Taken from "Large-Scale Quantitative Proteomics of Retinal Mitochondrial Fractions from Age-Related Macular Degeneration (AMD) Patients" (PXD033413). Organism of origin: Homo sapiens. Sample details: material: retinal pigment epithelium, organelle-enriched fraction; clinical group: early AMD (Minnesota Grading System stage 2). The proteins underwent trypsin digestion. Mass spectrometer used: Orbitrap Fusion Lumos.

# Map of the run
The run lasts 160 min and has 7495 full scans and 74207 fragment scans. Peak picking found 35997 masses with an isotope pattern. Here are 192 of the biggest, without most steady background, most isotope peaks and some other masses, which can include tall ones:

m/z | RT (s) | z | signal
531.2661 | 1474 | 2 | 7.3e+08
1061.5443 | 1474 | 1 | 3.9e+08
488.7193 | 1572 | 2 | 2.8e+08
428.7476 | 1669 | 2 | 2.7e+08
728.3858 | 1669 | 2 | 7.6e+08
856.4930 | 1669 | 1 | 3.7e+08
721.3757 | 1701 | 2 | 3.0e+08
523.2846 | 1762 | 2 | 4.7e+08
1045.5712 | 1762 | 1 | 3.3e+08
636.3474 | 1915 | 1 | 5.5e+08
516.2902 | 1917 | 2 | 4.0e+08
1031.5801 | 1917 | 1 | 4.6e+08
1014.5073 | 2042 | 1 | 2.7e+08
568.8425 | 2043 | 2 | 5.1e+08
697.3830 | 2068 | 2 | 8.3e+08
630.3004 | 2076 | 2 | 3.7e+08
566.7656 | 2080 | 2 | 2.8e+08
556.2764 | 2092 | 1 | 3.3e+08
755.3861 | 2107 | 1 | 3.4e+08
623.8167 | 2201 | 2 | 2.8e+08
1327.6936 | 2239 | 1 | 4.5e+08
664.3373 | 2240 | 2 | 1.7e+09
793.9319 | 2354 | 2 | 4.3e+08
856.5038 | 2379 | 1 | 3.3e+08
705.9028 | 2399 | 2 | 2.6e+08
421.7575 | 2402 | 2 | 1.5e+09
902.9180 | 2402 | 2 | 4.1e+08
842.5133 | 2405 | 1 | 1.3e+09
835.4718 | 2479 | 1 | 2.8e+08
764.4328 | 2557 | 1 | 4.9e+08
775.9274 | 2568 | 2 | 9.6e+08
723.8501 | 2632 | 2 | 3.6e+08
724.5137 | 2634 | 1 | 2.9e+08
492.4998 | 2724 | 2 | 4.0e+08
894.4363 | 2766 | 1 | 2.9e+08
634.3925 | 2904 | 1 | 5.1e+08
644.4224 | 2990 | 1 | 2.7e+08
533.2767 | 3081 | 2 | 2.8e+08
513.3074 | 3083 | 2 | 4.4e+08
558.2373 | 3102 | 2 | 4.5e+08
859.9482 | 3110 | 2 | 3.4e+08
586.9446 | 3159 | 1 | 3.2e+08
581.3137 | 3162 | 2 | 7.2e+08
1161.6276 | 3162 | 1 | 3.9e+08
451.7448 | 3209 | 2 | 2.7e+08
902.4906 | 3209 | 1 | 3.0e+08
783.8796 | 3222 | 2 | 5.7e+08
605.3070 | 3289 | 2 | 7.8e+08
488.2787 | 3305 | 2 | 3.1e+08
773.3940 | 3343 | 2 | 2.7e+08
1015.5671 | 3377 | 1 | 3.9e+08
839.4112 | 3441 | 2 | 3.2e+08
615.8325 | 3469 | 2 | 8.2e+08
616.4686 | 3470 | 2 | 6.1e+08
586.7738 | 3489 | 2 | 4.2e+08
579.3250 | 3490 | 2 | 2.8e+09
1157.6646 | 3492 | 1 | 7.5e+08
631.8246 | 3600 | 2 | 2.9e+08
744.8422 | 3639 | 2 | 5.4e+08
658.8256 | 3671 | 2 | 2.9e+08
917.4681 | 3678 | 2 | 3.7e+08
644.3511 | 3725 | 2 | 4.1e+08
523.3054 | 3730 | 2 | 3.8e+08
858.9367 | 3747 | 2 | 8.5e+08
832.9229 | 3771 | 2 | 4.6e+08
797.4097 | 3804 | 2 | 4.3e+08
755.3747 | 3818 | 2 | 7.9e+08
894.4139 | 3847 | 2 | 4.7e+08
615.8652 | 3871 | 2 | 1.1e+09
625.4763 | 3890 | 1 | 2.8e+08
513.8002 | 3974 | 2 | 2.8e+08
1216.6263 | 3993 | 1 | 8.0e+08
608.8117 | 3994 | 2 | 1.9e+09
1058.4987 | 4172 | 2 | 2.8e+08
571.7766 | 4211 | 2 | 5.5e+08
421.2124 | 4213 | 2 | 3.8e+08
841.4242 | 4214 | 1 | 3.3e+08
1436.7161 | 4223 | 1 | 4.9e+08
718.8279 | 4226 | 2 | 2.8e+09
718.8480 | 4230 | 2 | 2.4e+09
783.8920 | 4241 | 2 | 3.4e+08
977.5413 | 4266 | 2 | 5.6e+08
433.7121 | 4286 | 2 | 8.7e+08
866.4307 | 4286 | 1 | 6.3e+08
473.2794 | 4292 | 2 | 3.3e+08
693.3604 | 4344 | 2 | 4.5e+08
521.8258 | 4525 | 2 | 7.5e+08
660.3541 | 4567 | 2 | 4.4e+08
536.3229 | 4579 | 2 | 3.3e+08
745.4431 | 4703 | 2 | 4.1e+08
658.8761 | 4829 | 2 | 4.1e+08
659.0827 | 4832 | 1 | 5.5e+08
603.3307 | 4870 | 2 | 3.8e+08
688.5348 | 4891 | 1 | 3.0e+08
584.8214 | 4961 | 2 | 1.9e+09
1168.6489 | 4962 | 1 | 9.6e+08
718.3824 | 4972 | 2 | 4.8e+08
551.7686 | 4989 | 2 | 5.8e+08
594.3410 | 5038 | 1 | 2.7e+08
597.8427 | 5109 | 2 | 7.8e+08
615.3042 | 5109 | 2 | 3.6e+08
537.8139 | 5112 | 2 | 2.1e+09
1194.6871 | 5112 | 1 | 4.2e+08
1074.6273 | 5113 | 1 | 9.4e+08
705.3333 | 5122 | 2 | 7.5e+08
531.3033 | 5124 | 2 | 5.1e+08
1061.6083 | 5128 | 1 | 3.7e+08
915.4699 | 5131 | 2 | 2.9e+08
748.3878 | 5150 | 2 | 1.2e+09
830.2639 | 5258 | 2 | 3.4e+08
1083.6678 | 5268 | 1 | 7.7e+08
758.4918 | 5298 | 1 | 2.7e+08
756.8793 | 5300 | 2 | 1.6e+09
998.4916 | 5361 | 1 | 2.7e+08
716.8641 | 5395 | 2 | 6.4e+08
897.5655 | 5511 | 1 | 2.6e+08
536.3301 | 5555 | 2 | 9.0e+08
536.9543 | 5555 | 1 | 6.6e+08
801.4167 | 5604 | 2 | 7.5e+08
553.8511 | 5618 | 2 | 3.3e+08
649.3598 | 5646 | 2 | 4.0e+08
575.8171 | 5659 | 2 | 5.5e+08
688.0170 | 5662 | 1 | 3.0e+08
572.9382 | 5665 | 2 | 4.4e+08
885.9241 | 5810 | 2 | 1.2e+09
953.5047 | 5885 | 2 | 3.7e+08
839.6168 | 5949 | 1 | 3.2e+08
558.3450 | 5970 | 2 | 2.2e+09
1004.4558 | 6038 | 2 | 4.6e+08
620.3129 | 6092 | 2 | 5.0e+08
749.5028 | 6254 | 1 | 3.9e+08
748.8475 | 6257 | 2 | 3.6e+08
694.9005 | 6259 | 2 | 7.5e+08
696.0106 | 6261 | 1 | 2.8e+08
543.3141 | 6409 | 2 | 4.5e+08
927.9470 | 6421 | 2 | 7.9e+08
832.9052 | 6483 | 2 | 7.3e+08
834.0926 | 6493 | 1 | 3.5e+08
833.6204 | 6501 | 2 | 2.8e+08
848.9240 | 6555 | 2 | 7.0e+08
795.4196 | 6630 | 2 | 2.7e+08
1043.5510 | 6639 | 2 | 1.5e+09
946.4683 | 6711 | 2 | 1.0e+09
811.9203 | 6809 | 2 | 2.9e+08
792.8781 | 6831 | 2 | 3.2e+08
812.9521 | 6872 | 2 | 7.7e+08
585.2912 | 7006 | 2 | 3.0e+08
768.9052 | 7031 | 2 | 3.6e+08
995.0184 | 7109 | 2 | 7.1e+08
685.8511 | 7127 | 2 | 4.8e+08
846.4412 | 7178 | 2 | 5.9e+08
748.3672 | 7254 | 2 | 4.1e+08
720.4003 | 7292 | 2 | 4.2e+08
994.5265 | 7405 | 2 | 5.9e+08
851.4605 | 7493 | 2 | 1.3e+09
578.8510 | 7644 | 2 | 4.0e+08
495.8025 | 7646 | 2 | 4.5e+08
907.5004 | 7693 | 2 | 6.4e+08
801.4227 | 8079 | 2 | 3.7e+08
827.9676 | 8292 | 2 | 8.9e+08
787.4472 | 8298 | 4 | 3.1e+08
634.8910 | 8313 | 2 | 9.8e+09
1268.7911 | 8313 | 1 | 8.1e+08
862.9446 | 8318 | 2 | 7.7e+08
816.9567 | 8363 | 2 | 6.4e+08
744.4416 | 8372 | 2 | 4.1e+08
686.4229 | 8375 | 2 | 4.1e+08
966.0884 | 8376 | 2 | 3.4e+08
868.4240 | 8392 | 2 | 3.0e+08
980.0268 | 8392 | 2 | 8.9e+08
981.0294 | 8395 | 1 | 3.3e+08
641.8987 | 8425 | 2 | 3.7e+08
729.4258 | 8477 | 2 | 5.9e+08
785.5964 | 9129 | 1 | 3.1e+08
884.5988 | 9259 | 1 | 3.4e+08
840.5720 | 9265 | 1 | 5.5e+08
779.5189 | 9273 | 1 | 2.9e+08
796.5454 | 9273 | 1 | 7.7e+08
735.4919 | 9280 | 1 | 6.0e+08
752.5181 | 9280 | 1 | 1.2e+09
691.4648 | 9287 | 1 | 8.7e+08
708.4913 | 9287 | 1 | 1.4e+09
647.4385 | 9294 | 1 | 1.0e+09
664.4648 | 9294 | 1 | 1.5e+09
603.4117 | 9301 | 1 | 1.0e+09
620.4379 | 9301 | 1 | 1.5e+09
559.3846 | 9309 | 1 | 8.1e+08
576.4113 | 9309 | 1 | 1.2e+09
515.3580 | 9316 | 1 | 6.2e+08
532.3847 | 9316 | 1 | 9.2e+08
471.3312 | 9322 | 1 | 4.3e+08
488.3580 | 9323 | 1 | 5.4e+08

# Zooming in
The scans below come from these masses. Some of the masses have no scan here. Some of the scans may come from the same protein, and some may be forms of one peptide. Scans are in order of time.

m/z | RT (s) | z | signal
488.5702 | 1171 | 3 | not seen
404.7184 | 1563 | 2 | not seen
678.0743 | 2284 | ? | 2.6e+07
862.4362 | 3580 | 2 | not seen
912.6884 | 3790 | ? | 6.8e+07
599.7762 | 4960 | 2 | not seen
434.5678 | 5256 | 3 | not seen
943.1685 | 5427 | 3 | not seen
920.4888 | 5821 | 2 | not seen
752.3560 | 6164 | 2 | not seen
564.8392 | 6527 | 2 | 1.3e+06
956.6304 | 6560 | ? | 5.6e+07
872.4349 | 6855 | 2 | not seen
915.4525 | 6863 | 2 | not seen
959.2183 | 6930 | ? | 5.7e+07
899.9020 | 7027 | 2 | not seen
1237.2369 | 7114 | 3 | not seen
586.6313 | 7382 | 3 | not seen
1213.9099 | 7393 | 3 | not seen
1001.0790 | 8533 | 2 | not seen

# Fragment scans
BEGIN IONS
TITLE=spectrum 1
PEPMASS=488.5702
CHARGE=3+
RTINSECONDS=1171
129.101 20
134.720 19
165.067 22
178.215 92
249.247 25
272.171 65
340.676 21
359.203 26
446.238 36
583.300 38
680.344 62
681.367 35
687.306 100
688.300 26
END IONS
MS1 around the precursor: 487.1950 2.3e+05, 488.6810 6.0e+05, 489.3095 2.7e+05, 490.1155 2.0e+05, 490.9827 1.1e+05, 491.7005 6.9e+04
Putative IDs: {"RGAEESGPPHSPSR": "90%"}
Matched peaks: {"y6 2+": 340.68, "y3": 359.20, "y4": 446.24, "y5": 583.30, "y6": 680.34, "b7": 687.31}

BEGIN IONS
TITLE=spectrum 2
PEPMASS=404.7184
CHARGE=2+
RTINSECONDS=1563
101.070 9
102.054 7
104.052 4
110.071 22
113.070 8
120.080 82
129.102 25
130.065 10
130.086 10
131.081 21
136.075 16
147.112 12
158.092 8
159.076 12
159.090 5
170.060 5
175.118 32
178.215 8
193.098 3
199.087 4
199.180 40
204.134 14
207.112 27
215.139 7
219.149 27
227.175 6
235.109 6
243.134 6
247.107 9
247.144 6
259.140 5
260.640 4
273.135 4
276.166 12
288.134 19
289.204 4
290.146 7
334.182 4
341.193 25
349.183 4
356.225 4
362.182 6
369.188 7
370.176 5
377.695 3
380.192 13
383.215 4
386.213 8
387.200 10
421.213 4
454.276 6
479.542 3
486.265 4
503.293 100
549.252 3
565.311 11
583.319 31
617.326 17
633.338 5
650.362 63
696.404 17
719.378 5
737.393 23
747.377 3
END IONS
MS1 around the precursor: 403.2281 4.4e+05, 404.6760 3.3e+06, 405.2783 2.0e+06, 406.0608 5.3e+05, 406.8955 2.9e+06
Putative IDs: {"ASFVQTR": "99%"}
Matched peaks: {"imm(Q)": 101.07, "imm(F)": 120.08, "a2": 131.08, "y1-NH3": 158.09, "b2": 159.08, "y1": 175.12, "internal SF-CO": 207.11, "internal FV-CO": 219.15, "internal SF": 235.11, "internal FV": 247.14, "y2-NH3": 259.14, "y2": 276.17, "b3-H2O": 288.13, "y3-H2O": 386.21, "b4-H2O": 387.20, "y4-NH3": 486.27, "y4": 503.29, "y5-NH3": 633.34, "y5": 650.36, "y6-H2O": 719.38, "y6": 737.39}
Probably co-isolated: LIEIHGK, 2+, precursor 405.25. Ions: y1 147.11, y2 204.13, b2 227.18, y3 341.19, y4 454.28, y5 583.32, y6 696.40

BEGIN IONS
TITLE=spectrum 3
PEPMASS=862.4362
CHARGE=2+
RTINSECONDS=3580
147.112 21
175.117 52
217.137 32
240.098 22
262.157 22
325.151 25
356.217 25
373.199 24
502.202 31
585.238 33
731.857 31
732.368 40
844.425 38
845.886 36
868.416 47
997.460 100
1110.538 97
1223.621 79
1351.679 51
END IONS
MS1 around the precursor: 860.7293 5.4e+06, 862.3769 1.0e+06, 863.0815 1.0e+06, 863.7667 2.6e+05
Putative IDs: {"LMQQLLESDKYAER": "90%"}
Matched peaks: {"y1": 175.12, "a2": 217.14, "internal LLE": 356.22, "y12-NH3 2+": 731.86, "y7": 868.42, "y8": 997.46, "y9": 1110.54, "y10": 1223.62, "y11": 1351.68}

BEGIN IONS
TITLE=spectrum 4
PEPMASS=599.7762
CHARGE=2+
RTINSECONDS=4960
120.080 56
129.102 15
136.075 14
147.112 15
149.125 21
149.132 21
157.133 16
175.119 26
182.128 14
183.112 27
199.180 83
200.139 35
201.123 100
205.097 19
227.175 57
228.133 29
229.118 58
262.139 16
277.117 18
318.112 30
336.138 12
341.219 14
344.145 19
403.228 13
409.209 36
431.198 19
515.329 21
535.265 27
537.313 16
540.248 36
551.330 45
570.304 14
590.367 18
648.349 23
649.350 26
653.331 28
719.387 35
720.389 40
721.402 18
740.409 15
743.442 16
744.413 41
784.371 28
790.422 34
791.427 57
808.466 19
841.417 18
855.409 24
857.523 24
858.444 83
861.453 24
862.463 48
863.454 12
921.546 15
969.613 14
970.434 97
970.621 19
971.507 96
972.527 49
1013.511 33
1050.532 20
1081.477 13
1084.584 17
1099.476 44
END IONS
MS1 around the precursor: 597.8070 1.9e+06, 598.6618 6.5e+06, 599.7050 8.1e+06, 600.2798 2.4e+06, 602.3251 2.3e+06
Putative IDs: {"VEDAMLMFDK": "99%"}
Matched peaks: {"imm(F)": 120.08, "y1-H2O": 129.10, "y1": 147.11, "a2": 201.12, "b2": 229.12, "y2": 262.14, "internal DAM": 318.11, "b3": 344.15, "y3": 409.21, "internal DAML": 431.20, "y4": 540.25, "y5": 653.33, "y6": 784.37, "y7": 855.41, "y8": 970.43, "y9-H2O": 1081.48, "y9": 1099.48}
Probably co-isolated: FGMAAALAGTMR, 2+, precursor 598.80. Ions: y1 175.12, b2 205.10, b3 336.14, y5 535.27, y6 648.35, y7 719.39, y8 790.42, y9 861.45

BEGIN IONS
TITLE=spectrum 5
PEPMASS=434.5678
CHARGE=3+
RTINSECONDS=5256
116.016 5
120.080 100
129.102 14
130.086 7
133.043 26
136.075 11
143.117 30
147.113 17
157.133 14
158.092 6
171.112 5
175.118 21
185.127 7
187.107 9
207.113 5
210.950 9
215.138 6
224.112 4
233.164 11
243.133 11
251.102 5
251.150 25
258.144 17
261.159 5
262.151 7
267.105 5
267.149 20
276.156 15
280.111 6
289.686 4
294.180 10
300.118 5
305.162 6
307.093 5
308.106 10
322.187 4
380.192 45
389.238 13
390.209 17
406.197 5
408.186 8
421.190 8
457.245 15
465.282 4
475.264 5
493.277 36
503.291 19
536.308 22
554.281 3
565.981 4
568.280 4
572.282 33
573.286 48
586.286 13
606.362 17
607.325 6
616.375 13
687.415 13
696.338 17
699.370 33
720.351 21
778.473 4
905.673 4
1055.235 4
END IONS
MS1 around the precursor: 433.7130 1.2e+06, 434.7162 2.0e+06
Putative IDs: {"LHELLC[+57.0215]FLEK": "99%"}
Matched peaks: {"imm(F)": 120.08, "y1-H2O": 129.10, "y1-NH3": 130.09, "imm(C(cam))": 133.04, "y1": 147.11, "b2": 251.15, "y2-H2O": 258.14, "y2": 276.16, "b3": 380.19, "y3": 389.24, "internal LC[+57.0215]F": 421.19, "a4": 465.28, "b4-H2O": 475.26, "b4": 493.28, "y4": 536.31, "b5": 606.36, "y5": 696.34}
Probably co-isolated: ALTSEIALLQSR, 3+, precursor 434.58. Ions: y1 175.12, b2 185.13, y2 262.15, y3 390.21, y4 503.29, y5 616.38, y6 687.42

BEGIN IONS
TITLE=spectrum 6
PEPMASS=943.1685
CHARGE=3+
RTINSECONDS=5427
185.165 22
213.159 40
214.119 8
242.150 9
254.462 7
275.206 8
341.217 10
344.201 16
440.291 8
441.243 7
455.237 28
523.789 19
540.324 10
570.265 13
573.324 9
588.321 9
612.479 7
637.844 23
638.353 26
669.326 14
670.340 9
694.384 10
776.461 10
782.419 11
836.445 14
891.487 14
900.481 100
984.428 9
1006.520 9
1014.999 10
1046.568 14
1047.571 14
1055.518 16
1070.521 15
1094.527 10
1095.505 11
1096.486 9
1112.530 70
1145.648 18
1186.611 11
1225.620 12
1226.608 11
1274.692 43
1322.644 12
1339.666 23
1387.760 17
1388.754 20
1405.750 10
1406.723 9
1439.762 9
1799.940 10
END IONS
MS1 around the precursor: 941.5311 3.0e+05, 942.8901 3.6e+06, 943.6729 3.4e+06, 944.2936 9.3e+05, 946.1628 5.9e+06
Putative IDs: {"VLMLTLQNDPPSLETGVQDKEMLKK": "90%"}
Matched peaks: {"a2": 185.17, "b2": 213.16, "y2": 275.21, "b3": 344.20, "b5-H2O": 540.32, "y10 2+": 588.32, "y6": 776.46, "y7": 891.49, "y16 2+": 900.48, "y18-NH3 2+": 1006.52, "y18 2+": 1015.00, "y19-NH3 2+": 1070.52, "y12": 1405.75, "y16": 1799.94}

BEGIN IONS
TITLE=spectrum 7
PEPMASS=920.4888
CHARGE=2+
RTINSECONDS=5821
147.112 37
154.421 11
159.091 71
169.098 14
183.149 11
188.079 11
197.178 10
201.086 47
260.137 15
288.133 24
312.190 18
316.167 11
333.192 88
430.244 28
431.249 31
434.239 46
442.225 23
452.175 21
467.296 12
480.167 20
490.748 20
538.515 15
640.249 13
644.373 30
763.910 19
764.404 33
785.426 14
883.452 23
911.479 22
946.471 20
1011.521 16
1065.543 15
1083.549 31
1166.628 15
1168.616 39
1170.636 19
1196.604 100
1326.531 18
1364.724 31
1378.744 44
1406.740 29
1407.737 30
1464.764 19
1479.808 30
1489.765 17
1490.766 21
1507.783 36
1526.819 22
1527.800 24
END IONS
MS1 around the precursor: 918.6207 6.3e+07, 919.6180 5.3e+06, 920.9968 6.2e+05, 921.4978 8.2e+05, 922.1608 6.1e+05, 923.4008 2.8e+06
Putative IDs: {"EALPAFRPEANPLTWK": "99%"}
Matched peaks: {"y1": 147.11, "imm(W)": 159.09, "internal PA": 169.10, "b2": 201.09, "internal TW-CO": 260.14, "internal TW": 288.13, "internal PLT": 312.19, "y2-NH3": 316.17, "y2": 333.19, "y3": 434.24, "y5": 644.37, "y13 2+": 763.91, "b7": 785.43, "prec-H2O 2+": 911.48, "b9": 1011.52, "b10-NH3": 1065.54, "a11": 1168.62, "b11": 1196.60, "a13": 1378.74, "b13": 1406.74, "b13 13C": 1407.74, "b14-H2O": 1489.77, "b14-NH3": 1490.77, "b14": 1507.78, "y13": 1526.82}

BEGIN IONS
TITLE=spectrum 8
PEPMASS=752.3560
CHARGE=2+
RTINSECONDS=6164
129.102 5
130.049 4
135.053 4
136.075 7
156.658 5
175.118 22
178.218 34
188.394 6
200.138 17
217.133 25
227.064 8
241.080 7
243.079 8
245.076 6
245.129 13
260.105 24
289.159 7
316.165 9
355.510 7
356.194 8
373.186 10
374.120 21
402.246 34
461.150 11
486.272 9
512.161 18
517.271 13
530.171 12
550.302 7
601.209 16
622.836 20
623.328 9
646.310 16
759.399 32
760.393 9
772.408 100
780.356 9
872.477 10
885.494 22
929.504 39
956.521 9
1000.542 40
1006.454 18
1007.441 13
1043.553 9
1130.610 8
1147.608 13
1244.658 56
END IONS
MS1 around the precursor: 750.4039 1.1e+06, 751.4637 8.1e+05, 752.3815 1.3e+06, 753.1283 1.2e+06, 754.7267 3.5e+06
Putative IDs: {"[+42.0106]-SEDSSALPWSINR": "99%"}
Matched peaks: {"b1": 130.05, "y1": 175.12, "b2-H2O": 241.08, "y2": 289.16, "b3": 374.12, "y3": 402.25, "b4": 461.15, "b5-H2O": 530.17, "b6-H2O": 601.21, "y6": 772.41, "y7": 885.49, "y8": 956.52, "y9": 1043.55, "y10": 1130.61}

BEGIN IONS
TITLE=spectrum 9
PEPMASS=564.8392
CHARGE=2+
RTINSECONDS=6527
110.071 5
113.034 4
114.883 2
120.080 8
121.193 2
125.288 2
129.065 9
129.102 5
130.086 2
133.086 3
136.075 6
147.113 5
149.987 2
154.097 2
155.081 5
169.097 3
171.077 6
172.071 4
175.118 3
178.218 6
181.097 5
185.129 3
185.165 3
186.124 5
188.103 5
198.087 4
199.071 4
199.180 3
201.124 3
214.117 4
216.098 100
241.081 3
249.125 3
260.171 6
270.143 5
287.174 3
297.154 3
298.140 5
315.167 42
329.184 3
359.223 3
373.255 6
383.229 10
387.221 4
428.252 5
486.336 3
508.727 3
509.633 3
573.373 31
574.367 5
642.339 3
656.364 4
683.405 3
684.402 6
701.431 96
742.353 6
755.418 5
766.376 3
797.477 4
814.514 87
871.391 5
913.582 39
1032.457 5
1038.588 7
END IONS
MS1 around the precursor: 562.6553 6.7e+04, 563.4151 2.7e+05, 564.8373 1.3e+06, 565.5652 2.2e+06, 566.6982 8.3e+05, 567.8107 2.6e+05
Putative IDs: {"TNVIQSLLAR[+14.0157]": "65%"}
Matched peaks: {"internal LA": 185.13, "internal NV-CO": 186.12, "a2": 188.10, "b2-H2O": 198.09, "b2-NH3": 199.07, "internal SL": 201.12, "internal NV": 214.12, "b2": 216.10, "y2": 260.17, "a3": 287.17, "b3-H2O": 297.15, "b3-NH3": 298.14, "b3": 315.17, "internal IQS": 329.18, "y3": 373.26, "b4": 428.25, "y4": 486.34, "y5": 573.37, "y6-NH3": 684.40, "y6": 701.43, "y7": 814.51, "y8": 913.58}

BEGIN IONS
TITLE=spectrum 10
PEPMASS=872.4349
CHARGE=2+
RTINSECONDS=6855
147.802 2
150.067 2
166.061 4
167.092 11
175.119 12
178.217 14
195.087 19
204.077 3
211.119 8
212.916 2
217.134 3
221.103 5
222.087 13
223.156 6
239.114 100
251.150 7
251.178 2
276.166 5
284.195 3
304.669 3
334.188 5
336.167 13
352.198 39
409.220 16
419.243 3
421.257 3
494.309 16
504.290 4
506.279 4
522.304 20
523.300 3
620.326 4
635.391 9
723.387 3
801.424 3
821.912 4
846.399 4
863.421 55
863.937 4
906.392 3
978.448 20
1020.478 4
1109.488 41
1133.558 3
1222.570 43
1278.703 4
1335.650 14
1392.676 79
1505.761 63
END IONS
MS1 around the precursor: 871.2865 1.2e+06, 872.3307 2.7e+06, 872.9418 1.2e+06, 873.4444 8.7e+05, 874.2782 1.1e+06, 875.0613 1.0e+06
Putative IDs: {"THLGLIMDGWNSMIR": "99%"}
Matched peaks: {"y1": 175.12, "a2": 211.12, "b2-H2O": 221.10, "internal HL-CO": 223.16, "b2": 239.11, "internal HL": 251.15, "internal LGL": 284.20, "b3-H2O": 334.19, "b3": 352.20, "b4": 409.22, "y3": 419.24, "internal HLGL": 421.26, "a5": 494.31, "b5-H2O": 504.29, "y4": 506.28, "b5": 522.30, "y5": 620.33, "b6": 635.39, "y14 2+": 821.91, "y7-NH3": 846.40, "y7": 863.42, "y8": 978.45, "y9": 1109.49, "y10": 1222.57, "y11": 1335.65, "y12": 1392.68, "y13": 1505.76}

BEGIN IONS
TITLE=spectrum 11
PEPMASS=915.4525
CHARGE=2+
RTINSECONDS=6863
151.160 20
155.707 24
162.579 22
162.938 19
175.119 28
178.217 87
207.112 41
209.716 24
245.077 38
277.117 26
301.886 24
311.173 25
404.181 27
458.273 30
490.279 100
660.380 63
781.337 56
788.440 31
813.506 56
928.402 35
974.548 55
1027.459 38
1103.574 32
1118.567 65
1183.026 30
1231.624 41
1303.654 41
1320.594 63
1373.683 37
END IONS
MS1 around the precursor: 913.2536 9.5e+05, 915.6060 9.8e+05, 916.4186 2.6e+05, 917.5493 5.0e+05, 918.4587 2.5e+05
Putative IDs: no reliable match

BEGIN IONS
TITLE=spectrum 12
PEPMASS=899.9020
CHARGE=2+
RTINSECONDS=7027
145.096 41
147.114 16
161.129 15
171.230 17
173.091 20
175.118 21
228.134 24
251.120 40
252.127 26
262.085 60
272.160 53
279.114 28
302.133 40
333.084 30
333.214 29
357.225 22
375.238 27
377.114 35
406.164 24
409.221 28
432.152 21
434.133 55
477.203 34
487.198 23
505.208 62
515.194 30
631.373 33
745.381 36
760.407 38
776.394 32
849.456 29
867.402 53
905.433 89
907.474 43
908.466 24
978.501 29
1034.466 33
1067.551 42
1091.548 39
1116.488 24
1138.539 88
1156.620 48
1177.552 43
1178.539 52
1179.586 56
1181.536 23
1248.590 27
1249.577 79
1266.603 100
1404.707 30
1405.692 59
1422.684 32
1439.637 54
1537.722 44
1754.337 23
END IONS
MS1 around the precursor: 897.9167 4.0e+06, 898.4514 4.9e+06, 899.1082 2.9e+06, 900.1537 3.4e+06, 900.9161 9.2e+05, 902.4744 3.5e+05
Putative IDs: {"TC[+57.0215]DGVQC[+57.0215]AFEELVE[+14.0157]K": "80%", "TC[+57.0215]DGVQC[+57.0215]AFEE[+14.0157]LVEK": "5%"}
The doubt is over which residue is modified.
Matched peaks, taking the likeliest candidate: {"y1": 147.11, "internal VQ": 228.13, "b2": 262.09, "y2-H2O": 272.16, "internal C[+57.0215]DG": 333.08, "b3": 377.11, "internal C[+57.0215]DGV": 432.15, "b4": 434.13, "b5-H2O": 515.19, "y5": 631.37, "y6": 760.41, "y7": 907.47, "y8": 978.50, "y9": 1138.54, "y10-H2O": 1248.59, "y10-NH3": 1249.58, "y10": 1266.60, "y12-H2O": 1404.71, "y12": 1422.68, "y13": 1537.72}

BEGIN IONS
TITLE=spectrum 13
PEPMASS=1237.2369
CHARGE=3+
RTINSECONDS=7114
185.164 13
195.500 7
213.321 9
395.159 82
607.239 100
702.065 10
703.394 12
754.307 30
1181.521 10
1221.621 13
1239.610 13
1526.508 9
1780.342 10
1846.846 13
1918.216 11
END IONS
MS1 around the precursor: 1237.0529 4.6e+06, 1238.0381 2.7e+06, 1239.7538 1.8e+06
Putative IDs: no reliable match

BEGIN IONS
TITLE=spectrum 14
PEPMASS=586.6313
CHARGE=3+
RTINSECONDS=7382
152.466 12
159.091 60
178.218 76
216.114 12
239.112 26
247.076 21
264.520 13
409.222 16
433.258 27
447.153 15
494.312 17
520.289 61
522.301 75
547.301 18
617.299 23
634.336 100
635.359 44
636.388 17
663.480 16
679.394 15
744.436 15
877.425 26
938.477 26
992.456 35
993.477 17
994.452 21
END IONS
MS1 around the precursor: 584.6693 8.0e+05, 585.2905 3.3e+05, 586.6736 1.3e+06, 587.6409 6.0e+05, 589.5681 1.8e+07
Relative to scan 10, this peptide measures about 14.02 Da heavier. Recurring here: scan 10's b2, b4 and b5. Moved by the same mass: that scan's y3 to 433.26, y4 to 520.29, y5 to 634.34, y7 to 877.43, y8 to 992.46.
Putative IDs: {"THLGLIMDGWNSMIR[+14.0157]": "85%"}
Matched peaks: {"imm(W)": 159.09, "b2": 239.11, "internal MD": 247.08, "b4": 409.22, "y3": 433.26, "y4": 520.29, "b5": 522.30, "y5-NH3": 617.30, "y5": 634.34, "y7": 877.43, "b9": 938.48, "y8": 992.46}

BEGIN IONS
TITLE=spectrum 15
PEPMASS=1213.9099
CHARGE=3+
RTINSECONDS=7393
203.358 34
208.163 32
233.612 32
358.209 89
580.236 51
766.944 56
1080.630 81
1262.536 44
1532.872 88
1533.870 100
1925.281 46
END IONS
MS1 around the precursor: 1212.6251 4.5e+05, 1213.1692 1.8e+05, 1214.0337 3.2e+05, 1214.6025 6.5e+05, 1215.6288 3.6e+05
Putative IDs: {"QDHQEGPSPEC[+57.0215]LGGEEDELPGLGGAPLQGLTLPNK": "60%"}
Matched peaks: {"y3": 358.21, "y16 2+": 766.94, "y10": 1080.63, "y16": 1532.87, "y16 13C": 1533.87}

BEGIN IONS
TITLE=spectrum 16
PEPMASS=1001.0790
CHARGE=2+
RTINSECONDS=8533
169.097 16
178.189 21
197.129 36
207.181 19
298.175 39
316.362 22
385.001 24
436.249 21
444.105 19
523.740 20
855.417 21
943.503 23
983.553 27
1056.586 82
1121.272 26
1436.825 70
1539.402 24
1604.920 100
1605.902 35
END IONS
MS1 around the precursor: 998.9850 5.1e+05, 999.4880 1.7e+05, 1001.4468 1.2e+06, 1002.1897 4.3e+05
Putative IDs: {"VPVTPAPAVIPILVIAC[+57.0215]DR": "60%"}
Matched peaks: {"internal PA": 169.10, "b2": 197.13, "internal PVT": 298.18, "y9": 1056.59, "y13": 1436.83, "y15": 1604.92}

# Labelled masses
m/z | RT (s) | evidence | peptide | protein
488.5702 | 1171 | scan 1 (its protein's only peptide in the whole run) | RGAEESGPPHSPSR | VEGFA (rests on one peptide)
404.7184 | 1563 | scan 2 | ASFVQTR | SACM1L
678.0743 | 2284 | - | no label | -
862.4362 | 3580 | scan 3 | LMQQLLESDKYAER | GCN1
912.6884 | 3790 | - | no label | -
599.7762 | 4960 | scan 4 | VEDAMLMFDK | MSI2
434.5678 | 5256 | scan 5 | LHELLC[+57.0215]FLEK | ITPRIP
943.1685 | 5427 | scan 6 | VLMLTLQNDPPSLETGVQDKEMLKK | OXSR1
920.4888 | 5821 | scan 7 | EALPAFRPEANPLTWK | AASS
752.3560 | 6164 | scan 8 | [+42.0106]-SEDSSALPWSINR | OXSR1
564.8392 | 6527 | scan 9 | TNVIQSLLAR[+14.0157] (uncertain) | SACM1L, if the peptide is right
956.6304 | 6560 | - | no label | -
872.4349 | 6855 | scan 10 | THLGLIMDGWNSMIR | SACM1L
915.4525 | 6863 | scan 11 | no label | -
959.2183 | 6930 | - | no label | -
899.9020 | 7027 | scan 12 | TC[+57.0215]DGVQC[+57.0215]AFEELVE[+14.0157]K (site uncertain) | RAB18
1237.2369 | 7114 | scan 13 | no label | -
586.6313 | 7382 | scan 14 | THLGLIMDGWNSMIR[+14.0157] | SACM1L
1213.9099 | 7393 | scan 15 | QDHQEGPSPEC[+57.0215]LGGEEDELPGLGGAPLQGLTLPNK (uncertain) | ITPRIP, if the peptide is right
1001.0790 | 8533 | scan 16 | VPVTPAPAVIPILVIAC[+57.0215]DR (uncertain) | MGAT1, if the peptide is right

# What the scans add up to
- Scans 2, 10 and 14: 2 peptides of Phosphatidylinositol-3-phosphatase SAC1 (SACM1L, Q9NTJ5). These scans cover residues 251-257 and 466-480 of its 587 residues. Scan 9 may belong here too.
- Scans 6 and 8: 2 peptides of Serine/threonine-protein kinase OSR1 (OXSR1, O95747). These scans cover residues 2-14 and 235-259 of its 527 residues.